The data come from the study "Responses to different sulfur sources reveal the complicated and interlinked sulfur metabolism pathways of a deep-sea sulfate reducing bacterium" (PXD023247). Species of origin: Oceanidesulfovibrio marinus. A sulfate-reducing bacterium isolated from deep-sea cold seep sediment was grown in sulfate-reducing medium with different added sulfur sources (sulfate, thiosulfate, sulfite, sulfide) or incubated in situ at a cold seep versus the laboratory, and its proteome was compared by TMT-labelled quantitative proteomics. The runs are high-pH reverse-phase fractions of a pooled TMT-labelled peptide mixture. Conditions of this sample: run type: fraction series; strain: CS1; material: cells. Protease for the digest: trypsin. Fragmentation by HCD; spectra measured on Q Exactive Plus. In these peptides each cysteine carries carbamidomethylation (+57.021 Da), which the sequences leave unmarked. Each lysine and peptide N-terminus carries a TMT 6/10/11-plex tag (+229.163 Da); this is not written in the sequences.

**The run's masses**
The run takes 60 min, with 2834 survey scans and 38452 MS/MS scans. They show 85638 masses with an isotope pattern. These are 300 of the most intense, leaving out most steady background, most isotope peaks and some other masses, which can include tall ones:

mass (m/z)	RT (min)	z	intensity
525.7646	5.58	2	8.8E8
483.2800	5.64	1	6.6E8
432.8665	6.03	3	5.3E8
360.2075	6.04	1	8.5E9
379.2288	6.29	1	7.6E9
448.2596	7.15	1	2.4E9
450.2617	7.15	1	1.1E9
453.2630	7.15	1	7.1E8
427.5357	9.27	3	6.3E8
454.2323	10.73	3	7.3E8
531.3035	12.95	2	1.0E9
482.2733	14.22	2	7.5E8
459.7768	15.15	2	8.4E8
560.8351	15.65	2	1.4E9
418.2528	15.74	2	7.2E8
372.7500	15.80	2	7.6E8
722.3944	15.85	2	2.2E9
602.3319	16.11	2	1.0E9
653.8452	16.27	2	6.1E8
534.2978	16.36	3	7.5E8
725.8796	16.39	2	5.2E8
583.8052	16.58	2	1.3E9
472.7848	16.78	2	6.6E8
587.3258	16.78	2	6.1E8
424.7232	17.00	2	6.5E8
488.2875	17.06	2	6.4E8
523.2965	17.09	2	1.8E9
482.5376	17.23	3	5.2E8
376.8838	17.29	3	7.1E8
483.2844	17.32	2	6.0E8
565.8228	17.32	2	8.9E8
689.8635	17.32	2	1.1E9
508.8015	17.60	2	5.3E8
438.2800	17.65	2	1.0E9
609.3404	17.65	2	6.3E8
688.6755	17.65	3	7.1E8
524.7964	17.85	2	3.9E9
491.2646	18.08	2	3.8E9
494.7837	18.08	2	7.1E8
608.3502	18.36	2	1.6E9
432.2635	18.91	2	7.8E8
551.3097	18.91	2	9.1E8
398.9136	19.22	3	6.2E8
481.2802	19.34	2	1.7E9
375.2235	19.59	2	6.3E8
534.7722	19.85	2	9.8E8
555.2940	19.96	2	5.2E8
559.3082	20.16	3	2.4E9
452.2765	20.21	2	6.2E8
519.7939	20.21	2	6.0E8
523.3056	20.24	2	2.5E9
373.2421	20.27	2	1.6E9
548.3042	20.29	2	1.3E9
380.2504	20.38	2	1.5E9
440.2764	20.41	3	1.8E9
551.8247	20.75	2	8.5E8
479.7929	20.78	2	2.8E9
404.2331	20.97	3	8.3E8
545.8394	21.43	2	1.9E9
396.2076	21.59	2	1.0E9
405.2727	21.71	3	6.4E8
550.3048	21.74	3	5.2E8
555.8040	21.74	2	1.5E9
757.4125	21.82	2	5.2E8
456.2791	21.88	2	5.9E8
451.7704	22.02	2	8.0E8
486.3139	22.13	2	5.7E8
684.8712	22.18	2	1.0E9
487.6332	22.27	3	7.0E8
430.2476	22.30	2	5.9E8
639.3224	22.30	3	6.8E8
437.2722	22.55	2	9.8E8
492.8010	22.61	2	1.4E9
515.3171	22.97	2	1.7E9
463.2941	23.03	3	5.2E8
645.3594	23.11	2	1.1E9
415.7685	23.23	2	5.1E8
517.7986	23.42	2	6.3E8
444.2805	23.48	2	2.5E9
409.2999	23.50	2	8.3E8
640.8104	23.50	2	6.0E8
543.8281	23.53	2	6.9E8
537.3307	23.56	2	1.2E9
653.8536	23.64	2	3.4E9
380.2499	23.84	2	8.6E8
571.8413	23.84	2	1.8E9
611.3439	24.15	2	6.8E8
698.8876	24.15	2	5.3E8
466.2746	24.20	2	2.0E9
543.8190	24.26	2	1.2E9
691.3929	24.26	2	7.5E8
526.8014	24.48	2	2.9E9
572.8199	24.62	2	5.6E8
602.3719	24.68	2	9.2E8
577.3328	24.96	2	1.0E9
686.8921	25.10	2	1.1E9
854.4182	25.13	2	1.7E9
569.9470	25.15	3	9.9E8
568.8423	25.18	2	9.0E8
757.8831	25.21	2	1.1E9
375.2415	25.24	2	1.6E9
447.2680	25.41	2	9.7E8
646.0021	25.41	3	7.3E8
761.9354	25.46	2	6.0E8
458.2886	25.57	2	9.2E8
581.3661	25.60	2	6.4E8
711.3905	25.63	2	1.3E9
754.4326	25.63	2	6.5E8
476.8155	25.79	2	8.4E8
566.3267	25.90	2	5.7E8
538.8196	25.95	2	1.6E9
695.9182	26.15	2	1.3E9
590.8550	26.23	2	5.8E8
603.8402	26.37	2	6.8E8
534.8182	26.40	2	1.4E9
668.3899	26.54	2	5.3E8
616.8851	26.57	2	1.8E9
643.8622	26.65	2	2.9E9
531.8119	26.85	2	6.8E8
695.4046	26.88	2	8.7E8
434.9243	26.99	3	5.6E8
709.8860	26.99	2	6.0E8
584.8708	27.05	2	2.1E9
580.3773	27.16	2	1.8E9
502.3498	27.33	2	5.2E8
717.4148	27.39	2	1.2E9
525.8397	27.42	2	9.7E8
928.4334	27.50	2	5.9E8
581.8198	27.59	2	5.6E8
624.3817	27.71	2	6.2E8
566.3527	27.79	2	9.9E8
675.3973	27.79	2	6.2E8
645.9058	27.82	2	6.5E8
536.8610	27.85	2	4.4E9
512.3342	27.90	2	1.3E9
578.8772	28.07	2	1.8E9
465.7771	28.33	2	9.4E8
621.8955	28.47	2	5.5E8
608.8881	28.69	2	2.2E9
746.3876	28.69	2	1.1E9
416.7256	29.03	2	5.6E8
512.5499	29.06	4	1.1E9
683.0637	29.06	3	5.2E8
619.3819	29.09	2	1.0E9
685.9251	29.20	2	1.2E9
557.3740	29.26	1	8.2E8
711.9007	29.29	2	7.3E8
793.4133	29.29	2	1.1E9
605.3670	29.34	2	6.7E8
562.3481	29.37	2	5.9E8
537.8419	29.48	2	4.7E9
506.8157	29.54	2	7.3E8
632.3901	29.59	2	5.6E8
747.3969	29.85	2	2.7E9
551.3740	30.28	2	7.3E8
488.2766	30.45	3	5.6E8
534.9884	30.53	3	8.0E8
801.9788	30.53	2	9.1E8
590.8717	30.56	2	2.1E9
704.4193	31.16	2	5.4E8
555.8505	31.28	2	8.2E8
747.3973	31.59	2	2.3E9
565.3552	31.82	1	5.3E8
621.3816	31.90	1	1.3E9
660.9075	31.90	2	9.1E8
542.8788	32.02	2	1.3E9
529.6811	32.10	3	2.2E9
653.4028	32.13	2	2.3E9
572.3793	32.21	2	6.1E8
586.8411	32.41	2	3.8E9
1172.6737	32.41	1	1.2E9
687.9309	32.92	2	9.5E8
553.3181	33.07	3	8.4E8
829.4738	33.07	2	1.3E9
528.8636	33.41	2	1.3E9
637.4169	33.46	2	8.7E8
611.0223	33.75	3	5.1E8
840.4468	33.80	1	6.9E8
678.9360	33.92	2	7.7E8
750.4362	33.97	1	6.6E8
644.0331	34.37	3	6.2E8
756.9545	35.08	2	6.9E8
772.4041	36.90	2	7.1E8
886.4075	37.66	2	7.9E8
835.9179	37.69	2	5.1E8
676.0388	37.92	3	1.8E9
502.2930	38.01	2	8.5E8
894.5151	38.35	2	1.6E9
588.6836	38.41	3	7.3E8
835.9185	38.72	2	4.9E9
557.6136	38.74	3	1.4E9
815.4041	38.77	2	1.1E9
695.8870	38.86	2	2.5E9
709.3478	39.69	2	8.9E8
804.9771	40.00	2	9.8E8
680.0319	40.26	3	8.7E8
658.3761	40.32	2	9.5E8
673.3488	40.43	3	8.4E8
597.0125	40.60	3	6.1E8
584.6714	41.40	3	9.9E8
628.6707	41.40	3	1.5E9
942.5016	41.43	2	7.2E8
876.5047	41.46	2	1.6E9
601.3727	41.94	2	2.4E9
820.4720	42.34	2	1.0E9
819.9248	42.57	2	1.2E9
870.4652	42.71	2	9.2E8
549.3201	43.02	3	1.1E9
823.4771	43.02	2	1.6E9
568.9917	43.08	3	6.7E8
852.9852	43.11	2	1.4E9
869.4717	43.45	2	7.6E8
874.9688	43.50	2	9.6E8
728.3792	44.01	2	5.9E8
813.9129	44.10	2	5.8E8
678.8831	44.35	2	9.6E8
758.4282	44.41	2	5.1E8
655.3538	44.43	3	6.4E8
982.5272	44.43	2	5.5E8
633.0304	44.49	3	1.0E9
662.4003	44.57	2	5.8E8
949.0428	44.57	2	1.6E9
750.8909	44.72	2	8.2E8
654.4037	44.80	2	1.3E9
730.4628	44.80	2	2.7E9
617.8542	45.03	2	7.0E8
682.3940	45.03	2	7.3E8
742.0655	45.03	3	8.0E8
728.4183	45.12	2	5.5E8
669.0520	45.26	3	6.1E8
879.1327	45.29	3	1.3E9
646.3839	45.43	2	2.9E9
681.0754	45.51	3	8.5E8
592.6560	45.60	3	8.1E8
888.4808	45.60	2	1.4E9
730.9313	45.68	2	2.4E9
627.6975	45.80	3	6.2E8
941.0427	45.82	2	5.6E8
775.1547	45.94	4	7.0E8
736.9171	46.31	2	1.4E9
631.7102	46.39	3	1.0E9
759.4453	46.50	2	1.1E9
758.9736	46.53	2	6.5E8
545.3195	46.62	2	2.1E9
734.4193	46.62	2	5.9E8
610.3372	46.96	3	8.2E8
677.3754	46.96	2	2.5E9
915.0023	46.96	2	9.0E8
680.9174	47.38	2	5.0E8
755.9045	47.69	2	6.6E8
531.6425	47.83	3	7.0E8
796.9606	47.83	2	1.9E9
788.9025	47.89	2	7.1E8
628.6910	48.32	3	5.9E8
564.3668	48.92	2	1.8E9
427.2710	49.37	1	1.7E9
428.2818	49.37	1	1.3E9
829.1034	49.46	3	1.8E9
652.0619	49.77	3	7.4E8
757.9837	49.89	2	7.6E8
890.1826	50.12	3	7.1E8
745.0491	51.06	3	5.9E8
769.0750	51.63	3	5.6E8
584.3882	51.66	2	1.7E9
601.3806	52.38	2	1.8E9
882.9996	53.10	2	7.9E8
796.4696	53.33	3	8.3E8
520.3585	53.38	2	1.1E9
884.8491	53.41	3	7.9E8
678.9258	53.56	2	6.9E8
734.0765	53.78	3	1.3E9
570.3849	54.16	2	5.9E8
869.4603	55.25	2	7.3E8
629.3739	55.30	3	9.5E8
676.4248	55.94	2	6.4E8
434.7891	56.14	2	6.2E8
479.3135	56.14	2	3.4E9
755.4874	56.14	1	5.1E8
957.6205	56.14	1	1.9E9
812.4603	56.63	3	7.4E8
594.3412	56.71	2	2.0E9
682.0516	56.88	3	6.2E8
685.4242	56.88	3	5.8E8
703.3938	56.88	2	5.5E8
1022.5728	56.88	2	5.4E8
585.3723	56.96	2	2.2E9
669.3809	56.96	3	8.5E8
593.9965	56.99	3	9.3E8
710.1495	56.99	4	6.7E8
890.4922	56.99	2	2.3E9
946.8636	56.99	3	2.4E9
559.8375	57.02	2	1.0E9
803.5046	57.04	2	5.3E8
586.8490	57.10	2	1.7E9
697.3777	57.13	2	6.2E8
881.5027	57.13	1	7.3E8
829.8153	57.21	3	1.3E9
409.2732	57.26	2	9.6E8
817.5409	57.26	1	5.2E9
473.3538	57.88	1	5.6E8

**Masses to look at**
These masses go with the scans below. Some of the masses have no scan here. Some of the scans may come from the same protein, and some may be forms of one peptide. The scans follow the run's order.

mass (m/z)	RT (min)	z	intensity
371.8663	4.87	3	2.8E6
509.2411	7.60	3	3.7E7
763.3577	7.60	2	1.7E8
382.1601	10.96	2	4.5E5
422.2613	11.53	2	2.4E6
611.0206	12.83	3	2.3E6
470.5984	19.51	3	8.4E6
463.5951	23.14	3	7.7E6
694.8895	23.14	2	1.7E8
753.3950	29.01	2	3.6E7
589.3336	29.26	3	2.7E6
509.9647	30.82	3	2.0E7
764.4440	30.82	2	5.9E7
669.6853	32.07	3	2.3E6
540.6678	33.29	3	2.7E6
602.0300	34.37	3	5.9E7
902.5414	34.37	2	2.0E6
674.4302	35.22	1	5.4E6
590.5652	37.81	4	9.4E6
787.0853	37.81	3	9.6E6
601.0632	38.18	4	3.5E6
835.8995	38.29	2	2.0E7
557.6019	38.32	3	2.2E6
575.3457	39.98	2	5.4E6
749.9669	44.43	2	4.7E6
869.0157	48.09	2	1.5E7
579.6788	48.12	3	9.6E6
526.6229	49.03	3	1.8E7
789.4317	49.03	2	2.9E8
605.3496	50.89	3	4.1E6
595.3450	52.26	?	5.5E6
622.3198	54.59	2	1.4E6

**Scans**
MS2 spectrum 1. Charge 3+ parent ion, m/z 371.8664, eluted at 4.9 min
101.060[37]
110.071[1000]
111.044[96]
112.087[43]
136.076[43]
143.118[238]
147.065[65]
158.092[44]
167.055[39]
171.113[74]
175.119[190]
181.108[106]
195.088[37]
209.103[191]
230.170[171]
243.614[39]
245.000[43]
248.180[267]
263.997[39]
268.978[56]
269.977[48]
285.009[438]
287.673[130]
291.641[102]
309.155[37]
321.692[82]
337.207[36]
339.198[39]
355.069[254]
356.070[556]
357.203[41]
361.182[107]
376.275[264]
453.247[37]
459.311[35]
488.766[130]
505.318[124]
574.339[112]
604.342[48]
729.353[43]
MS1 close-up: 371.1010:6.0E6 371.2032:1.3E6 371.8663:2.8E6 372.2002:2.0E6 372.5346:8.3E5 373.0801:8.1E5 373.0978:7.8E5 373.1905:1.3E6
Labelled peaks:
175.119	y_1 +R
361.182	y_3 +GE
158.092	y_1-NH3
729.353	y_7-H2O
110.071	immonium H
112.087	immonium R-NH3
230.170	cleaved tag
Peptide: HATVDGER, probable, 85%

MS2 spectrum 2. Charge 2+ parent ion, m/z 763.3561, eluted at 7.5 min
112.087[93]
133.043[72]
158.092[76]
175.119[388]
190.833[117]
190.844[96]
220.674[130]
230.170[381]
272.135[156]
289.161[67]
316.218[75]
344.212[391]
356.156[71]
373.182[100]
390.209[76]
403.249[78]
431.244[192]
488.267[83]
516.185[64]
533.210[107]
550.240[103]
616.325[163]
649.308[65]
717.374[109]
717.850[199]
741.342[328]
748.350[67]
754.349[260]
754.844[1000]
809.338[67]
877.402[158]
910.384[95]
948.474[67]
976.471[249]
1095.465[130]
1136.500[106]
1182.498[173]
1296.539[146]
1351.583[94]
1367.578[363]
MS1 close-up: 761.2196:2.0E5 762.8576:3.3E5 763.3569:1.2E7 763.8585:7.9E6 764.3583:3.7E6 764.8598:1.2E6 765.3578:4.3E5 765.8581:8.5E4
Labelled peaks:
175.119	y_1 +R
289.161	y_2 +N
390.209	y_3 +T
550.240	y_4 +C
649.308	y_5 +V
809.338	y_6 +C
910.384	y_7 +T
1095.465	y_9 +GQ
1182.498	y_10 +S
344.212	b_1 +N
431.244	b_2 +S
488.267	b_3 +G
616.325	b_4 +Q
717.374	b_5 +T
877.402	b_6 +C
976.471	b_7 +V
1136.500	b_8 +C
1351.583	b_10 +TN
158.092	y_1-NH3
272.135	y_2-NH3
373.182	y_3-NH3
533.210	y_4-NH3
316.218	a_1
403.249	a_2
948.474	a_7
754.349	precursor-H2O²⁺
754.844	precursor-NH3²⁺
112.087	immonium R-NH3
133.043	immonium C(cam)
230.170	cleaved tag
Peptide: NSGQTCVCTNR, confident, 99%

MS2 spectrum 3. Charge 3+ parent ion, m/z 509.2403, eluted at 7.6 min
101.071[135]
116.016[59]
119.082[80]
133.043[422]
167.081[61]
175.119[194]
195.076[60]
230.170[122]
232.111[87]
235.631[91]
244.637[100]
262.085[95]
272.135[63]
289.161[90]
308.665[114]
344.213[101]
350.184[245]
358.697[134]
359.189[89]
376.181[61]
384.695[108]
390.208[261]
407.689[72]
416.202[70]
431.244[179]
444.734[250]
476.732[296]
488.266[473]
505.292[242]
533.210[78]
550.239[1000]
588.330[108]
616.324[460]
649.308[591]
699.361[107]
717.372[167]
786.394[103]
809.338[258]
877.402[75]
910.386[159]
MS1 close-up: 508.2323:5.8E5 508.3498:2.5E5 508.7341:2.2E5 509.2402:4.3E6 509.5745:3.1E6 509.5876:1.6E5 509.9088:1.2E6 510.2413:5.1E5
The same neutral mass as scan 2, in a different charge state and at about the same time. Recurring here: scan 2's b_6, y_1, y_2, y_3, y_4, y_5, y_6 and y_7.
Labelled peaks:
175.119	y_1 +R
289.161	y_2 +N
390.208	y_3 +T
550.239	y_4 +C
649.308	y_5 +V
809.338	y_6 +C
910.386	y_7 +T
344.213	b_1 +N
431.244	b_2 +S
488.266	b_3 +G
616.324	b_4 +Q
717.372	b_5 +T
877.402	b_6 +C
272.135	y_2-NH3
533.210	y_4-NH3
699.361	b_5-H2O
588.330	a_4
262.085	TC internal
101.071	immonium Q
133.043	immonium C(cam)
230.170	cleaved tag
Peptide: NSGQTCVCTNR, confident, 99%

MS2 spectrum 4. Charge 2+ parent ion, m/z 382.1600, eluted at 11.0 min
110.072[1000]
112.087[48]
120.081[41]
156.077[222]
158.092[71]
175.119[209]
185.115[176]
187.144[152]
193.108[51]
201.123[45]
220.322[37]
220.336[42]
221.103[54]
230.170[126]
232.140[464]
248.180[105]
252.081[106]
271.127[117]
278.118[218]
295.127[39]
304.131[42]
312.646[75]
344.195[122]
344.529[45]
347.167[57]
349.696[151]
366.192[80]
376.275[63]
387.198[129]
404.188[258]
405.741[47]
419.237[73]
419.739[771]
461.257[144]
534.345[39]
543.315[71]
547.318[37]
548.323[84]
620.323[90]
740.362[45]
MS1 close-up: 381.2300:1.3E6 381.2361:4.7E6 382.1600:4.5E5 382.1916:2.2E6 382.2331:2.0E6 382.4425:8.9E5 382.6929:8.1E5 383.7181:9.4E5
Labelled peaks: none
Peptide: unassigned

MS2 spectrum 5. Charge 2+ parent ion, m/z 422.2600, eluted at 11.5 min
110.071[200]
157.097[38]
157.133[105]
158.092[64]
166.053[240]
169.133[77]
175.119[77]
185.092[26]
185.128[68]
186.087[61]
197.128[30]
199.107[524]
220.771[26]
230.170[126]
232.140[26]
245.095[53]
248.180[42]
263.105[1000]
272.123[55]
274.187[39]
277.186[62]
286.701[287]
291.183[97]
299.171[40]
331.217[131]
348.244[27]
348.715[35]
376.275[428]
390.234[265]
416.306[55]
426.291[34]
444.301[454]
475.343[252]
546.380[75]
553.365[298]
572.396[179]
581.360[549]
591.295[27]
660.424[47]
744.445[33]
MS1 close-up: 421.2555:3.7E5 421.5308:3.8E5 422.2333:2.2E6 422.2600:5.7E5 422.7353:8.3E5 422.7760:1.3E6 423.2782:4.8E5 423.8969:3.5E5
Labelled peaks: none
Peptide: no reliable match

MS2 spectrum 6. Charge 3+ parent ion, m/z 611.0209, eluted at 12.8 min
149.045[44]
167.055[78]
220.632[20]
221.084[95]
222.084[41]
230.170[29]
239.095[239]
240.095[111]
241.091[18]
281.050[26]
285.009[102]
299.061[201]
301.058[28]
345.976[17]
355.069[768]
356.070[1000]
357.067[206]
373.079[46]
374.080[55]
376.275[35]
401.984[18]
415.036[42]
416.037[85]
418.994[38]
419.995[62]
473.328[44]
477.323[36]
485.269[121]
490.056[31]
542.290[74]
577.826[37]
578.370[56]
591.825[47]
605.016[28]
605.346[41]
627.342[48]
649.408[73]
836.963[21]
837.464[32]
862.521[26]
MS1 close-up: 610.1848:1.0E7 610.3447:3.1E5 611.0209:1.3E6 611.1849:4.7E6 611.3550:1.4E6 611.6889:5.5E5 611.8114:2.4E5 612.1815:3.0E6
Labelled peaks:
376.275	y_1 +K
477.323	y_2 +T
578.370	y_3 +T
649.408	y_4 +A
862.521	y_6 +NV
485.269	b_7²⁺
542.290	b_8²⁺ +N
591.825	b_9²⁺ +V
627.342	b_10²⁺ +A
605.016	precursor-H2O³⁺
605.346	precursor-NH3³⁺
230.170	cleaved tag
Peptide: QRPATADNVATTK, probable, 90%

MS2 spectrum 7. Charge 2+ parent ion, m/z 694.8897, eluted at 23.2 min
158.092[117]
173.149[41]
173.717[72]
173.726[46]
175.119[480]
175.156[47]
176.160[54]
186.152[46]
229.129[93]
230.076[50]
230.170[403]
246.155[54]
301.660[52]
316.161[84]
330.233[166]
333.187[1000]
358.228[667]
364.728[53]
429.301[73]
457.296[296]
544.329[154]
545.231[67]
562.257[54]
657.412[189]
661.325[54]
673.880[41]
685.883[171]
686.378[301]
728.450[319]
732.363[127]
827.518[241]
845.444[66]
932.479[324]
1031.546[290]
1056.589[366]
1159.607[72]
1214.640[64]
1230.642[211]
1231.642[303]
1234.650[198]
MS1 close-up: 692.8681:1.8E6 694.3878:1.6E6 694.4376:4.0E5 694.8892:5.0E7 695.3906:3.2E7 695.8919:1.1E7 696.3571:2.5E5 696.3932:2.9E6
Labelled peaks:
175.119	y_1 +R
246.155	y_2 +A
333.187	y_3 +S
562.257	y_5 +ND
661.325	y_6 +V
732.363	y_7 +A
845.444	y_8 +L
932.479	y_9 +S
1031.546	y_10 +V
358.228	b_1 +Q
457.296	b_2 +V
544.329	b_3 +S
657.412	b_4 +L
728.450	b_5 +A
827.518	b_6 +V
1056.589	b_8 +ND
158.092	y_1-NH3
229.129	y_2-NH3
316.161	y_3-NH3
545.231	y_5-NH3
330.233	a_1
429.301	a_2
685.883	precursor-H2O²⁺
686.378	precursor-NH3²⁺
230.076	ND internal
230.170	cleaved tag
Peptide: QVSLAVNDSAR, confident, 99%

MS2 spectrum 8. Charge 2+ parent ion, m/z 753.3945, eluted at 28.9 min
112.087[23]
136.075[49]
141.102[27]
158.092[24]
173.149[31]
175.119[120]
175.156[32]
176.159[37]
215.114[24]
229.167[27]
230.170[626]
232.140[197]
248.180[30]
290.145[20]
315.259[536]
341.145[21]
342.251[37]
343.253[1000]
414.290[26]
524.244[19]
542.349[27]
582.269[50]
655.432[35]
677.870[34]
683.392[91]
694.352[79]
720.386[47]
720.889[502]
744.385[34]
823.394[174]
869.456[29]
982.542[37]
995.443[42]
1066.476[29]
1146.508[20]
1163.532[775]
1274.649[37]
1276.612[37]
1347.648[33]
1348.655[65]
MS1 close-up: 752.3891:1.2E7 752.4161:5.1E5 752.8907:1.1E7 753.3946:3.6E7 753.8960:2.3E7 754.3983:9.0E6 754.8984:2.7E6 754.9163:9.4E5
Labelled peaks:
175.119	y_1 +R
232.140	y_2 +G
524.244	y_4 +YE
694.352	y_6 +GL
823.394	y_7 +E
995.443	y_9 +GD
1066.476	y_10 +A
1163.532	y_11 +P
582.269	y_11²⁺
343.253	b_1 +I
683.392	b_5
869.456	b_7 +EG
982.542	b_8 +L
1274.649	b_10 +YE
158.092	y_1-NH3
215.114	y_2-NH3
1146.508	y_11-NH3
315.259	a_1
744.385	precursor-H2O²⁺
341.145	PAGD internal
112.087	immonium R-NH3
136.075	immonium Y
230.170	cleaved tag
Peptide: IPAGDEGLYEGR, confident, 99%

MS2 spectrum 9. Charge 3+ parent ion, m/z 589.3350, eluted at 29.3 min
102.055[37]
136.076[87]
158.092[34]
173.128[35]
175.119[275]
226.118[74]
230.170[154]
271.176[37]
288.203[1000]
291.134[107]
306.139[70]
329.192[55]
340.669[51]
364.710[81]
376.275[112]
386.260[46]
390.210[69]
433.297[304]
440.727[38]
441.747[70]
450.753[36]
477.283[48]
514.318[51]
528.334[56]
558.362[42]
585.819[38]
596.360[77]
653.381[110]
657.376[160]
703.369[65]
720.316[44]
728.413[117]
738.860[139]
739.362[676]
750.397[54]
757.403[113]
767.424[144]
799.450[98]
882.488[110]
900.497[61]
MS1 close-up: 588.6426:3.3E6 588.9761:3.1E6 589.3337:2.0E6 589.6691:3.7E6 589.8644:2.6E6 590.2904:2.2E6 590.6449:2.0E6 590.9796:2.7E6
Labelled peaks:
376.275	y_1 +K
433.297	y_2 +G
596.360	y_3 +Y
653.381	y_4 +G
767.424	y_5 +N
528.334	b_3 +ANI
657.376	b_4 +E
728.413	b_5 +A
799.450	b_6 +A
900.497	b_7 +T
750.397	y_5-NH3
882.488	b_7-H2O
102.055	immonium E
136.076	immonium Y
230.170	cleaved tag
Peptide: ANIEAATVNGYGK, confident, 99%

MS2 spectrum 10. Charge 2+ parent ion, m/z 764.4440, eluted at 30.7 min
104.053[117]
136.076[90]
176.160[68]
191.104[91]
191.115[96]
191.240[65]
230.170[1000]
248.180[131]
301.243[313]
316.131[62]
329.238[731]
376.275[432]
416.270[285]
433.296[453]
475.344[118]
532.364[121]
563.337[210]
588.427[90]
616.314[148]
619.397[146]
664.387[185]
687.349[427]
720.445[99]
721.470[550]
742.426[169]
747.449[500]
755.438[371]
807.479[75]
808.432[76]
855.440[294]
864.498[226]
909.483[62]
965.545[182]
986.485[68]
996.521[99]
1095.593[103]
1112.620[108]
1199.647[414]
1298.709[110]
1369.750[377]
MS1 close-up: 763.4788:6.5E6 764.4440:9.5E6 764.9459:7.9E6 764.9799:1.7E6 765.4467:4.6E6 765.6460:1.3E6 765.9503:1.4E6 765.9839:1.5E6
Labelled peaks:
376.275	y_1 +K
433.296	y_2 +G
532.364	y_3 +V
619.397	y_4 +S
720.445	y_5 +T
807.479	y_6 +S
864.498	y_7 +G
965.545	y_8 +T
1112.620	y_9 +F
1199.647	y_10 +S
329.238	b_1 +V
416.270	b_2 +S
563.337	b_3 +F
664.387	b_4 +T
808.432	b_6 +GS
909.483	b_7 +T
996.521	b_8 +S
1095.593	b_9 +V
301.243	a_1
755.438	precursor-H2O²⁺
230.170	cleaved tag
Peptide: VSFTGSTSVGK, confident, 99%

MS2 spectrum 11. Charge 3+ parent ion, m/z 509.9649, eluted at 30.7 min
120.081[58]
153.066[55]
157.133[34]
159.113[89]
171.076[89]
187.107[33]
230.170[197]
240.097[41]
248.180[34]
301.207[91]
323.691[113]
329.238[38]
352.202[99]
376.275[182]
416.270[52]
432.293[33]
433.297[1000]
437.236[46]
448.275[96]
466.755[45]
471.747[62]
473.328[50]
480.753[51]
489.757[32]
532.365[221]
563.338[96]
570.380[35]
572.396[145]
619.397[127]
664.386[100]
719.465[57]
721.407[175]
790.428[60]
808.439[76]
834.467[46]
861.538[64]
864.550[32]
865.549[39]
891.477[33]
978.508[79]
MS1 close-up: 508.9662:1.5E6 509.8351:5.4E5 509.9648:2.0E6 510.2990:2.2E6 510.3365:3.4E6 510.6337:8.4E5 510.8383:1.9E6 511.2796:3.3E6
The same neutral mass as scan 10, at another charge and at about the same time. The peaks in common include that scan's b_2, b_3, b_4, b_6, y_1, y_2, y_3 and y_4.
Labelled peaks:
376.275	y_1 +K
433.297	y_2 +G
532.365	y_3 +V
619.397	y_4 +S
329.238	b_1 +V
416.270	b_2 +S
563.338	b_3 +F
664.386	b_4 +T
721.407	b_5 +G
808.439	b_6 +S
790.428	b_6-H2O
891.477	b_7-H2O
978.508	b_8-H2O
159.113	SV-CO internal
187.107	SV internal
120.081	immonium F
230.170	cleaved tag
Peptide: VSFTGSTSVGK, confident, 99%

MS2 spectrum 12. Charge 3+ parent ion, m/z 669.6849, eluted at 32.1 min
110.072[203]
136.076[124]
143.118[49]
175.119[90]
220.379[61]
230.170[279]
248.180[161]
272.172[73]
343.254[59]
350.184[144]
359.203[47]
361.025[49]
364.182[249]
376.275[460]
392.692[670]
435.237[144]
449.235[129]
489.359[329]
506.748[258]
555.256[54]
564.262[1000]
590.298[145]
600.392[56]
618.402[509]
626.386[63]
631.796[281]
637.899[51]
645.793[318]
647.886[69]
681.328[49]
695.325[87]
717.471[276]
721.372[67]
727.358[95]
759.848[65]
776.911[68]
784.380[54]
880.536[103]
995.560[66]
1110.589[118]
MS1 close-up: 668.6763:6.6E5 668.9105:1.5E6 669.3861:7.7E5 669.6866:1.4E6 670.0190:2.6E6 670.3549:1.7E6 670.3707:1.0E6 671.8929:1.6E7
Labelled peaks:
376.275	y_1 +K
489.359	y_2 +L
618.402	y_3 +E
717.471	y_4 +V
880.536	y_5 +Y
995.560	y_6 +D
1110.589	y_7 +D
590.298	b_4
727.358	b_5 +H
364.182	b_5²⁺
784.380	b_6 +G
392.692	b_6²⁺
449.235	b_7²⁺ +I
506.748	b_8²⁺ +D
564.262	b_9²⁺ +D
645.793	b_10²⁺ +Y
695.325	b_11²⁺ +V
759.848	b_12²⁺ +E
600.392	y_3-H2O
555.256	b_9-H2O²⁺
110.072	immonium H
136.076	immonium Y
230.170	cleaved tag
Peptide: EGSSHGIDDYVELK, confident, 99%

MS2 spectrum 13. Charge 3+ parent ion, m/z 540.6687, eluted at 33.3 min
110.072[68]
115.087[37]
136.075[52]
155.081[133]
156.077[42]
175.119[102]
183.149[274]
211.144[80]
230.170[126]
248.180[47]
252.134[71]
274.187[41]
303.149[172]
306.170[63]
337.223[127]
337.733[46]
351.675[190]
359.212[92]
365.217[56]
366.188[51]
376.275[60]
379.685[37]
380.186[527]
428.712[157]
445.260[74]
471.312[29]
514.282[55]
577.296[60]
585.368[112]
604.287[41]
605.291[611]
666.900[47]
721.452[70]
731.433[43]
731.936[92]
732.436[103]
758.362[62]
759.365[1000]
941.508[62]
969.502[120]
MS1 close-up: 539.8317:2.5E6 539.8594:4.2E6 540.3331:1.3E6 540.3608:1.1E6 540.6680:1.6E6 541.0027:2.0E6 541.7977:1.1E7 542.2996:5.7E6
Labelled peaks:
175.119	y_1 +R
337.733	b_2²⁺ +SK
471.312	b_5²⁺ +PGL
585.368	b_7²⁺ +VE
666.900	b_8²⁺ +Y
136.075	immonium Y
230.170	cleaved tag
Peptide: SKPGLVEYLR, likely, 65%

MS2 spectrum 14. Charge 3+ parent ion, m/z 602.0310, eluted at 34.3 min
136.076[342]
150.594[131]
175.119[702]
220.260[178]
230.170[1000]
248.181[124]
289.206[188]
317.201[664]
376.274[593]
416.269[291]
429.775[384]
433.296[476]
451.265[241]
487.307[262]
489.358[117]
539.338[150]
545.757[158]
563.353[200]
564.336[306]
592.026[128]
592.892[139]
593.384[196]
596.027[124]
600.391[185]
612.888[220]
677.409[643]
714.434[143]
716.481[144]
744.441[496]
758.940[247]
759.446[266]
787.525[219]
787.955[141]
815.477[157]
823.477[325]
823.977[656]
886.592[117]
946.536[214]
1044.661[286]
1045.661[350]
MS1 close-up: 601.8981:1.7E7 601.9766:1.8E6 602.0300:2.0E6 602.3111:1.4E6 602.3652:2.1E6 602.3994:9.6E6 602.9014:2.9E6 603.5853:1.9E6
Labelled peaks:
175.119	y_1 +R
451.265	y_3 +YL
946.536	y_8
744.441	y_11²⁺ +PSK
317.201	b_1 +S
429.775	b_4²⁺ +PSK
563.353	b_7²⁺ +PGL
612.888	b_8²⁺ +V
677.409	b_9²⁺ +E
758.940	b_10²⁺ +Y
815.477	b_11²⁺ +L
289.206	a_1
596.027	precursor-H2O³⁺
136.076	immonium Y
230.170	cleaved tag
759.446	b_10²⁺ M+1
Peptide: SPSKPGLVEYLR, confident, 99%

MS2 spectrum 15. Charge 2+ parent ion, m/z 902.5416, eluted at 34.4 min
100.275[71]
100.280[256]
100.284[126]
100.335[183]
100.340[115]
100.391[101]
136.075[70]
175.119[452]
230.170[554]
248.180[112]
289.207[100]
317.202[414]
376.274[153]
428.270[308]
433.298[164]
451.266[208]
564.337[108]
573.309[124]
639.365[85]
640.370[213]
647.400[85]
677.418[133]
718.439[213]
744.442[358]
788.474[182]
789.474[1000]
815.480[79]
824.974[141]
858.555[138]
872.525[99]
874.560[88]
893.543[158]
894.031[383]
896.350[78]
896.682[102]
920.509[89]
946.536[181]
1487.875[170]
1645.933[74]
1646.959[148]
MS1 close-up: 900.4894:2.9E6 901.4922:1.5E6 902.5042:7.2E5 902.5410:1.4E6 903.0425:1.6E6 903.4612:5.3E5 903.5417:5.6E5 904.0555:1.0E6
The same neutral mass as scan 14, at another charge and at about the same time. Recurring here: that scan's b_1, b_11²⁺, y_1, y_3, y_8 and y_11²⁺.
Labelled peaks:
175.119	y_1 +R
451.266	y_3 +YL
946.536	y_8
1487.875	y_11 +PSK
744.442	y_11²⁺
317.202	b_1 +S
815.480	b_11²⁺
289.207	a_1
894.031	precursor-NH3²⁺
136.075	immonium Y
230.170	cleaved tag
Peptide: SPSKPGLVEYLR, probable, 90%

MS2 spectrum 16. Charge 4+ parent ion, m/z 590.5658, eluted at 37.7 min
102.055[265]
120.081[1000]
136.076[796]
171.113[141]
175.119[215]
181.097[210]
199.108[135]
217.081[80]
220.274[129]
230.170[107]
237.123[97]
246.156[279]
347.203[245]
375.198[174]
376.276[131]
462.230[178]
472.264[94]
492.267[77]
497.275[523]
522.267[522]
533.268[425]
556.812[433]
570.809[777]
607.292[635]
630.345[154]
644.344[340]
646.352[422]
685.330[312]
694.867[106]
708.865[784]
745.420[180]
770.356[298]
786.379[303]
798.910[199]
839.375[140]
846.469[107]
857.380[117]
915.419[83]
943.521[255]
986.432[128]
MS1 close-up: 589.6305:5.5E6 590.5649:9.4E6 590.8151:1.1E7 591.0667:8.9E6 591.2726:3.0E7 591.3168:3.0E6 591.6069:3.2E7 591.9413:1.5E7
Labelled peaks:
175.119	y_1 +R
347.203	y_3 +AT
462.230	y_4 +D
533.268	y_5 +A
646.352	y_6 +L
745.420	y_7 +V
846.469	y_8 +T
943.521	y_9 +P
472.264	y_9²⁺
497.275	b_7²⁺
570.809	b_8²⁺ +F
644.344	b_9²⁺ +F
708.865	b_10²⁺ +E
798.910	b_12-H2O²⁺
171.113	LG internal
181.097	PT-H2O internal
199.108	PT internal
102.055	immonium E
120.081	immonium F
230.170	cleaved tag
Peptide: RHELGGNFFEPTVLADATR, confident, 99%
Further peaks fit a co-eluting peptide: FDDYSETYFEAR [z=3] - y_2 246.156, y_3 375.198, b_2 492.267, y_4 522.267, b_3 607.292, y_5 685.330, b_4 770.356, y_6 786.379, y_7 915.419, b_6 986.432

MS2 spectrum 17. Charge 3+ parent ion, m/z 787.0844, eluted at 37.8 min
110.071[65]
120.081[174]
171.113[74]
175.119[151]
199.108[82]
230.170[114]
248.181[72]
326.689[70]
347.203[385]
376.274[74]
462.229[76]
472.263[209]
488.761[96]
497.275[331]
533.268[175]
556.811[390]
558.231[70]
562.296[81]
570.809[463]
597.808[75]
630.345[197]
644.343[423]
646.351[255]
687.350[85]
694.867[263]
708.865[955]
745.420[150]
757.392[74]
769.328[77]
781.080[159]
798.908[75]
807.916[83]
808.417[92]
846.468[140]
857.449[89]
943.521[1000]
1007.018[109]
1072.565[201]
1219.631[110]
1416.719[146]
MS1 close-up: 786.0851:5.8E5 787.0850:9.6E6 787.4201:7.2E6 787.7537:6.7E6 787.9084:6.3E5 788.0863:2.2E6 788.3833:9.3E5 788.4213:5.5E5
Same neutral mass as scan 16, in a different charge state and at about the same time. Shared peaks include that scan's y_3, y_4, y_5, y_6, y_7, y_8, y_9 and y_9²⁺.
Labelled peaks:
175.119	y_1 +R
347.203	y_3 +AT
462.229	y_4 +D
533.268	y_5 +A
646.351	y_6 +L
745.420	y_7 +V
846.468	y_8 +T
943.521	y_9 +P
472.263	y_9²⁺
1072.565	y_10 +E
1219.631	y_11 +F
326.689	b_3²⁺ +RHE
497.275	b_7²⁺
570.809	b_8²⁺ +F
644.343	b_9²⁺ +F
1416.719	b_10 +E
708.865	b_10²⁺
757.392	b_11²⁺ +P
807.916	b_12²⁺ +T
857.449	b_13²⁺ +V
1007.018	b_16²⁺ +LAD
488.761	b_7-NH3²⁺
562.296	b_8-NH3²⁺
798.908	b_12-H2O²⁺
781.080	precursor-H2O³⁺
171.113	LG internal
199.108	PT internal
110.071	immonium H
120.081	immonium F
230.170	cleaved tag
808.417	b_12²⁺ M+1
Peptide: RHELGGNFFEPTVLADATR, confident, 99%

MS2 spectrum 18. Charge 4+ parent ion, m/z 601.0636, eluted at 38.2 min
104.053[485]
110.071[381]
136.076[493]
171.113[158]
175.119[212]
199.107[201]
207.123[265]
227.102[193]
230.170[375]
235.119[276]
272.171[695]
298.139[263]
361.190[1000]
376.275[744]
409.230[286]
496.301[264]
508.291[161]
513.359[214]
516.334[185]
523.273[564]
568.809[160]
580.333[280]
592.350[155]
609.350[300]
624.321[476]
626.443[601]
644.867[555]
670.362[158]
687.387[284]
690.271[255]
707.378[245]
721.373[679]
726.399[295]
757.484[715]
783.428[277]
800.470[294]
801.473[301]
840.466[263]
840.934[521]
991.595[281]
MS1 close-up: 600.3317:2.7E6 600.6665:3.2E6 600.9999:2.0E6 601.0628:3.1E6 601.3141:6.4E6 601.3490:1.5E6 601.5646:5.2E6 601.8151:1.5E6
Labelled peaks:
175.119	y_1 +R
272.171	y_2 +P
409.230	y_3 +H
523.273	y_4 +N
624.321	y_5 +T
721.373	y_6 +P
361.190	y_6²⁺
513.359	b_3 +ILG
626.443	b_4 +L
757.484	b_5 +M
991.595	b_7 +PH
496.301	b_7²⁺
609.350	b_9²⁺ +PE
644.867	b_10²⁺ +A
726.399	b_11²⁺ +Y
840.934	b_13²⁺ +ND
171.113	LG internal
199.107	PT internal
207.123	PH-CO internal
227.102	PE internal
235.119	PH internal
298.139	PEA internal
690.271	PEAYND internal
104.053	immonium M
110.071	immonium H
136.076	immonium Y
230.170	cleaved tag
Peptide: ILGLMPHPEAYNDPTNHPR, confident, 99%

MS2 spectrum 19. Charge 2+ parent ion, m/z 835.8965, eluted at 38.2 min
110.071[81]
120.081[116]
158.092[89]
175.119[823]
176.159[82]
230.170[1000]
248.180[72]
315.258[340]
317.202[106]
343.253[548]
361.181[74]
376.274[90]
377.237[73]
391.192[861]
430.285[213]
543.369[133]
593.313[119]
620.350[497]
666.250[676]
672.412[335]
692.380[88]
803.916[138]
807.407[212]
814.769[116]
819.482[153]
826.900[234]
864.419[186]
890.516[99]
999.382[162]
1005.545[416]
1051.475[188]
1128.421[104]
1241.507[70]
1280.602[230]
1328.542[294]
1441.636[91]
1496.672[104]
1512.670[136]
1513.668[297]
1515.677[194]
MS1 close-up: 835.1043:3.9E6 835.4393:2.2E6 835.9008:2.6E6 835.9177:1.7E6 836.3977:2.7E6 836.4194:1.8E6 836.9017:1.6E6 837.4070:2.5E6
Labelled peaks:
175.119	y_1 +R
391.192	y_3 +SE
666.250	y_5 +CD
999.382	y_8 +FAD
1128.421	y_9 +E
1241.507	y_10 +L
1328.542	y_11 +S
343.253	b_1 +I
430.285	b_2 +S
543.369	b_3 +L
672.412	b_4 +E
819.482	b_5 +F
890.516	b_6 +A
1005.545	b_7 +D
1280.602	b_9 +CD
1496.672	b_11 +SE
158.092	y_1-NH3
315.258	a_1
120.081	immonium F
230.170	cleaved tag
Peptide: ISLEFADCDSER, confident, 99%
Further peaks fit a co-eluting peptide: SFEVDEDGFLQR [z=2] - b_3 593.313, y_5 620.350, b_4 692.380, b_5 807.407, y_7 864.419, b_7 1051.475

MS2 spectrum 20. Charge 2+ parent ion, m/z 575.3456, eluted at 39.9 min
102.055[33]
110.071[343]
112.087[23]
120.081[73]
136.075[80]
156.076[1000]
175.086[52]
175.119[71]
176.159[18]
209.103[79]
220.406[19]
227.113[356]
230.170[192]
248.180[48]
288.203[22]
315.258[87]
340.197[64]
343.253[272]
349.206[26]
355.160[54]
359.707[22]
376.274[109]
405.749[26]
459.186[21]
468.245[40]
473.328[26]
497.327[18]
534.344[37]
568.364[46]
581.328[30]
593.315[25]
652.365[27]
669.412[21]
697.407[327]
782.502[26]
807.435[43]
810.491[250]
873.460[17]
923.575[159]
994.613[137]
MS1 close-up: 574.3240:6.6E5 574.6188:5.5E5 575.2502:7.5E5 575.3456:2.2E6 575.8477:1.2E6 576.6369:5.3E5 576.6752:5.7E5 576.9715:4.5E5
Labelled peaks:
156.076	y_1 +H
227.113	y_2 +A
340.197	y_3 +L
807.435	y_8
343.253	b_1 +L
497.327	b_3 +PG
568.364	b_4 +A
697.407	b_5 +E
810.491	b_6 +I
923.575	b_7 +L
994.613	b_8 +A
209.103	y_2-H2O
315.258	a_1
669.412	a_5
355.160	PGAE internal
468.245	PGAEI internal
581.328	PGAEIL internal
102.055	immonium E
110.071	immonium H
230.170	cleaved tag
Peptide: LPGAEILAH, confident, 99%

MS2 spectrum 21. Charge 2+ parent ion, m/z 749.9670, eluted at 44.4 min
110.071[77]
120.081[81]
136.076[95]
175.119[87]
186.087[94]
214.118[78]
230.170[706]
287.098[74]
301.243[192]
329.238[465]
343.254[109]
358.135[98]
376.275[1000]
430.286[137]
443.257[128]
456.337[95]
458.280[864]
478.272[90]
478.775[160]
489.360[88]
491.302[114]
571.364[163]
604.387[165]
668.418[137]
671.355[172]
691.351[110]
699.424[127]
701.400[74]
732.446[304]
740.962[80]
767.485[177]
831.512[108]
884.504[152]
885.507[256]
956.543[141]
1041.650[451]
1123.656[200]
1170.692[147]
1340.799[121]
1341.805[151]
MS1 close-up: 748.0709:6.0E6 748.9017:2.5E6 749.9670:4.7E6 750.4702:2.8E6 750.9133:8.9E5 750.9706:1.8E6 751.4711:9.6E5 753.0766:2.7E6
Labelled peaks:
376.275	y_1 +K
491.302	y_2 +D
604.387	y_3 +L
732.446	y_5 +GA
831.512	y_6 +V
1041.650	y_8 +PL
1170.692	y_9 +E
329.238	b_1 +V
458.280	b_2 +E
668.418	b_4 +PL
767.485	b_5 +V
1123.656	b_9
301.243	a_1
430.286	a_2
740.962	precursor-H2O²⁺
230.170	cleaved tag
Peptide: VEPLVGALDK, confident, 99%

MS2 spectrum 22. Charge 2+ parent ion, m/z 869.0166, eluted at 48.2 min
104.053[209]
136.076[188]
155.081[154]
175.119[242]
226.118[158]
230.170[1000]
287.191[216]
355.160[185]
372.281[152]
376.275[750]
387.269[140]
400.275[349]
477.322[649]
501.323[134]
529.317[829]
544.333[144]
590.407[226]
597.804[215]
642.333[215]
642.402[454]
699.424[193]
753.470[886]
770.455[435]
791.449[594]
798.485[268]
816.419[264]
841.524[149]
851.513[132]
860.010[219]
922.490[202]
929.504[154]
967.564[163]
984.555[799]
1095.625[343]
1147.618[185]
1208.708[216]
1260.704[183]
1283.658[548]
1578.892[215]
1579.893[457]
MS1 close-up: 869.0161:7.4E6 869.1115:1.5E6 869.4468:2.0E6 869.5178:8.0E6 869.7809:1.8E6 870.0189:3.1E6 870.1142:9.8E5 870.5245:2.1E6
Labelled peaks:
376.275	y_1 +K
477.322	y_2 +T
590.407	y_3 +I
753.470	y_4 +Y
967.564	y_6 +VD
1095.625	y_8 +GA
1208.708	y_9 +L
287.191	b_1 +G
400.275	b_2 +L
529.317	b_3 +E
642.402	b_4 +L
699.424	b_5 +G
770.455	b_6 +A
984.555	b_8 +VD
1147.618	b_9 +Y
1260.704	b_10 +I
851.513	b_7-H2O
372.281	a_2
501.323	a_3
860.010	precursor-H2O²⁺
136.076	immonium Y
230.170	cleaved tag
Peptide: GLELGAVDYITK, confident, 99%

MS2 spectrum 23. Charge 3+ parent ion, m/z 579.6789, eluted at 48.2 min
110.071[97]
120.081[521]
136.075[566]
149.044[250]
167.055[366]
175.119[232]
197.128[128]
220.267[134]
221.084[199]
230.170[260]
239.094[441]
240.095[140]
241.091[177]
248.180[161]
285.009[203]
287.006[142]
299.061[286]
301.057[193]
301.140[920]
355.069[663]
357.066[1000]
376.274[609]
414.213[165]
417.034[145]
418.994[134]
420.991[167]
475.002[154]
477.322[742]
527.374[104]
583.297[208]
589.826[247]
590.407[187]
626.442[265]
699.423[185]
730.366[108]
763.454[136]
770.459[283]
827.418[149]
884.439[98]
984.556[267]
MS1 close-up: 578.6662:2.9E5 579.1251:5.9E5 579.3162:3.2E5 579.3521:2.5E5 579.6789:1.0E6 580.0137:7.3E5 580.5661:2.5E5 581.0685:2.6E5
The same neutral mass as scan 22, in a different charge state and at about the same time. Shared peaks include that scan's b_5, b_6, b_8, y_1, y_2 and y_3.
Labelled peaks:
376.274	y_1 +K
477.322	y_2 +T
590.407	y_3 +I
699.423	b_5
770.459	b_6 +A
984.556	b_8 +VD
136.075	immonium Y
230.170	cleaved tag
Peptide: GLELGAVDYITK, confident, 99%

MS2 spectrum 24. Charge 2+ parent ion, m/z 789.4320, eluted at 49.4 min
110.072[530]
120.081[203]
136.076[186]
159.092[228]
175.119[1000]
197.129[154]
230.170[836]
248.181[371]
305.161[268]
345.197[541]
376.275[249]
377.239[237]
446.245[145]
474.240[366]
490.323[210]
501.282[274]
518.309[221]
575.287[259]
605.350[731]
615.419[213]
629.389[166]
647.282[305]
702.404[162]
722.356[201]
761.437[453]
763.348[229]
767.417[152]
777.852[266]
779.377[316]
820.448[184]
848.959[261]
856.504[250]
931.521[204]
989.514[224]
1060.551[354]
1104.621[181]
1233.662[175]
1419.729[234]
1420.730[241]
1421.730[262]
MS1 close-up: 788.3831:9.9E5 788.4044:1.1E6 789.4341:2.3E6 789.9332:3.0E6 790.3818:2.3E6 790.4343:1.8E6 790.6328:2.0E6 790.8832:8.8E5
Labelled peaks:
175.119	y_1 +R
518.309	y_4 +PVF
856.504	y_8
1104.621	y_10 +TF
1233.662	y_11 +E
345.197	b_1 +D
474.240	b_2 +E
575.287	b_3 +T
722.356	b_4 +F
779.377	b_5 +G
989.514	b_7 +PL
1060.551	b_8 +A
305.161	y_2-NH3
501.282	y_4-NH3
446.245	a_2
197.129	PV internal
120.081	immonium F
230.170	cleaved tag
Peptide: DETFGPLAPVFR, confident, 99%

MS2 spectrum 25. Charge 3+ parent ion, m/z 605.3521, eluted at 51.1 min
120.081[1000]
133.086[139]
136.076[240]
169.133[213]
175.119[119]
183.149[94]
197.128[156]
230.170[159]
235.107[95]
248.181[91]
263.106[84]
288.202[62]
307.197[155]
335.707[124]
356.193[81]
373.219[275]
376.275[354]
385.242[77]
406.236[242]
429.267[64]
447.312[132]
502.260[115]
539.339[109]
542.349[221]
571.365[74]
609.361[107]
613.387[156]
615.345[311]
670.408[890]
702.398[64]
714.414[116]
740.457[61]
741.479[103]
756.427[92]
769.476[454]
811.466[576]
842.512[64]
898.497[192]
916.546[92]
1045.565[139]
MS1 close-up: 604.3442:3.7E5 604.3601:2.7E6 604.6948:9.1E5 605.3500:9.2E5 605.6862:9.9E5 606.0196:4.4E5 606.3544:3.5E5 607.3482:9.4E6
Labelled peaks:
175.119	y_1 +R
373.219	y_3 +PT
502.260	y_4 +E
615.345	y_5 +L
714.414	y_6 +V
811.466	y_7 +P
406.236	y_7²⁺
898.497	y_8 +S
1045.565	y_9 +F
429.267	b_3 +AAG
542.349	b_4 +L
613.387	b_5 +A
670.408	b_6 +G
769.476	b_7 +V
916.546	b_8 +F
356.193	y_3-NH3
741.479	a_7
169.133	PV-CO internal
197.128	PV internal
235.107	FS internal
120.081	immonium F
230.170	cleaved tag
Peptide: AAGLAGVFSPVLEPTR, confident, 99%

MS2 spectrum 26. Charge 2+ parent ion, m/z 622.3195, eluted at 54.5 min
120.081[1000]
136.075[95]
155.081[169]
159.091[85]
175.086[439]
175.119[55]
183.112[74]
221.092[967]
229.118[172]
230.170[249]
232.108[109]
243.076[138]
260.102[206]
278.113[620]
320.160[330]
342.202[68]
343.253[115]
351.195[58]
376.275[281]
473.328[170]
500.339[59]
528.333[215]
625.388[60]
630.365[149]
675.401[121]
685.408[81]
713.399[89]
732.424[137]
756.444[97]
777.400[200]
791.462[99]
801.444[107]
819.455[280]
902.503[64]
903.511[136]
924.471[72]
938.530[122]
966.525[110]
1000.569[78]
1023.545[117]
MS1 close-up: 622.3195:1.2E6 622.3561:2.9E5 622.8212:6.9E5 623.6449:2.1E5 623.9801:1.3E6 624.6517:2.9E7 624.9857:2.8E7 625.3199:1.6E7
Labelled peaks: none
Peptide: none found

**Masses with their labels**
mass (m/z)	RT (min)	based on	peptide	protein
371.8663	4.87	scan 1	HATVDGER	Phosphoribosylformylglycinamidine synthase subunit PurQ (A0ABX6NBR0)
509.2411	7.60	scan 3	NSGQTCVCTNR	NAD-dependent succinate-semialdehyde dehydrogenase (A0ABX6NGP5)
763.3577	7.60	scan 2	NSGQTCVCTNR	NAD-dependent succinate-semialdehyde dehydrogenase (A0ABX6NGP5)
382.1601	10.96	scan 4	unknown	-
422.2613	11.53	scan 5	unknown	-
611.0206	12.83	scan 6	QRPATADNVATTK	4Fe-4S binding protein (A0ABX6NJ06)
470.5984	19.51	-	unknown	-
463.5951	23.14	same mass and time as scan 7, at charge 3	QVSLAVNDSAR	Phosphoribosylformylglycinamidine synthase subunit PurQ (A0ABX6NBR0)
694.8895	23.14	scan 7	QVSLAVNDSAR	Phosphoribosylformylglycinamidine synthase subunit PurQ (A0ABX6NBR0)
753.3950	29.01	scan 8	IPAGDEGLYEGR	Molybdopterin molybdenumtransferase (A0ABX6NDJ7)
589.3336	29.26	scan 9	ANIEAATVNGYGK	Molybdopterin molybdenumtransferase (A0ABX6NH19)
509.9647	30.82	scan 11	VSFTGSTSVGK	NAD-dependent succinate-semialdehyde dehydrogenase (A0ABX6NGP5)
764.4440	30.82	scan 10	VSFTGSTSVGK	NAD-dependent succinate-semialdehyde dehydrogenase (A0ABX6NGP5)
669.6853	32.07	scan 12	EGSSHGIDDYVELK	NAD-dependent succinate-semialdehyde dehydrogenase (A0ABX6NGP5)
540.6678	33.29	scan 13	SKPGLVEYLR (uncertain)	Molybdopterin molybdenumtransferase (A0ABX6NH19), if the peptide is right
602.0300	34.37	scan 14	SPSKPGLVEYLR	Molybdopterin molybdenumtransferase (A0ABX6NH19)
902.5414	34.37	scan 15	SPSKPGLVEYLR	Molybdopterin molybdenumtransferase (A0ABX6NH19)
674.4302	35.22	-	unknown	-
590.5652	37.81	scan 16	RHELGGNFFEPTVLADATR	NAD-dependent succinate-semialdehyde dehydrogenase (A0ABX6NGP5)
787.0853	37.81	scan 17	RHELGGNFFEPTVLADATR	NAD-dependent succinate-semialdehyde dehydrogenase (A0ABX6NGP5)
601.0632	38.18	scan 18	ILGLMPHPEAYNDPTNHPR	Phosphoribosylformylglycinamidine synthase subunit PurQ (A0ABX6NBR0)
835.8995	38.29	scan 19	ISLEFADCDSER	Response regulator (A0A6P1ZDE0)
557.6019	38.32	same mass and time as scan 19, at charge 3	ISLEFADCDSER	Response regulator (A0A6P1ZDE0)
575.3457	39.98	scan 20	LPGAEILAH	Molybdopterin molybdenumtransferase (A0ABX6NDJ7)
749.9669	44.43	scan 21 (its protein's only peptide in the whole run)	VEPLVGALDK	phnD (rests on one peptide)
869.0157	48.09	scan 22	GLELGAVDYITK	Response regulator (A0A6P1ZDE0)
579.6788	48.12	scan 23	GLELGAVDYITK	Response regulator (A0A6P1ZDE0)
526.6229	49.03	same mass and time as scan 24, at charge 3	DETFGPLAPVFR	NAD-dependent succinate-semialdehyde dehydrogenase (A0ABX6NGP5)
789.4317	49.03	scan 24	DETFGPLAPVFR	NAD-dependent succinate-semialdehyde dehydrogenase (A0ABX6NGP5)
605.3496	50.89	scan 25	AAGLAGVFSPVLEPTR	4Fe-4S binding protein (A0ABX6NJ06)
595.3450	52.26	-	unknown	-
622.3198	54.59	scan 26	unknown	-

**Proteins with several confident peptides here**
- Scans 1, 7 and 18: 3 peptides of Phosphoribosylformylglycinamidine synthase subunit PurQ (E8L03_03400, A0ABX6NBR0). These scans cover residues 77-84, 126-136 and 226-244 of its 273 residues.
- Scans 2, 3, 10, 11, 12, 16, 17 and 24: 5 peptides of NAD-dependent succinate-semialdehyde dehydrogenase (E8L03_12725, A0ABX6NGP5). These scans cover residues 229-239, 284-294, 360-378, 385-396 and 463-476 of its 484 residues.
- Scans 6 and 25: 2 peptides of 4Fe-4S binding protein (E8L03_17330, A0ABX6NJ06). These scans cover residues 291-303 and 404-419 of its 675 residues.
- Scans 8 and 20: 2 peptides of Molybdopterin molybdenumtransferase (E8L03_06910, A0ABX6NDJ7). These scans cover residues 280-288 and 407-418 of its 436 residues.
- Scans 9, 14 and 15: 2 peptides of Molybdopterin molybdenumtransferase (E8L03_13745, A0ABX6NH19). These scans cover residues 349-360 and 551-563 of its 659 residues. Scan 13 may belong here too.
- Scans 19, 22 and 23: 2 peptides of Response regulator (DQK91_14390, A0A6P1ZDE0). These scans cover residues 97-108 and 347-358 of its 363 residues.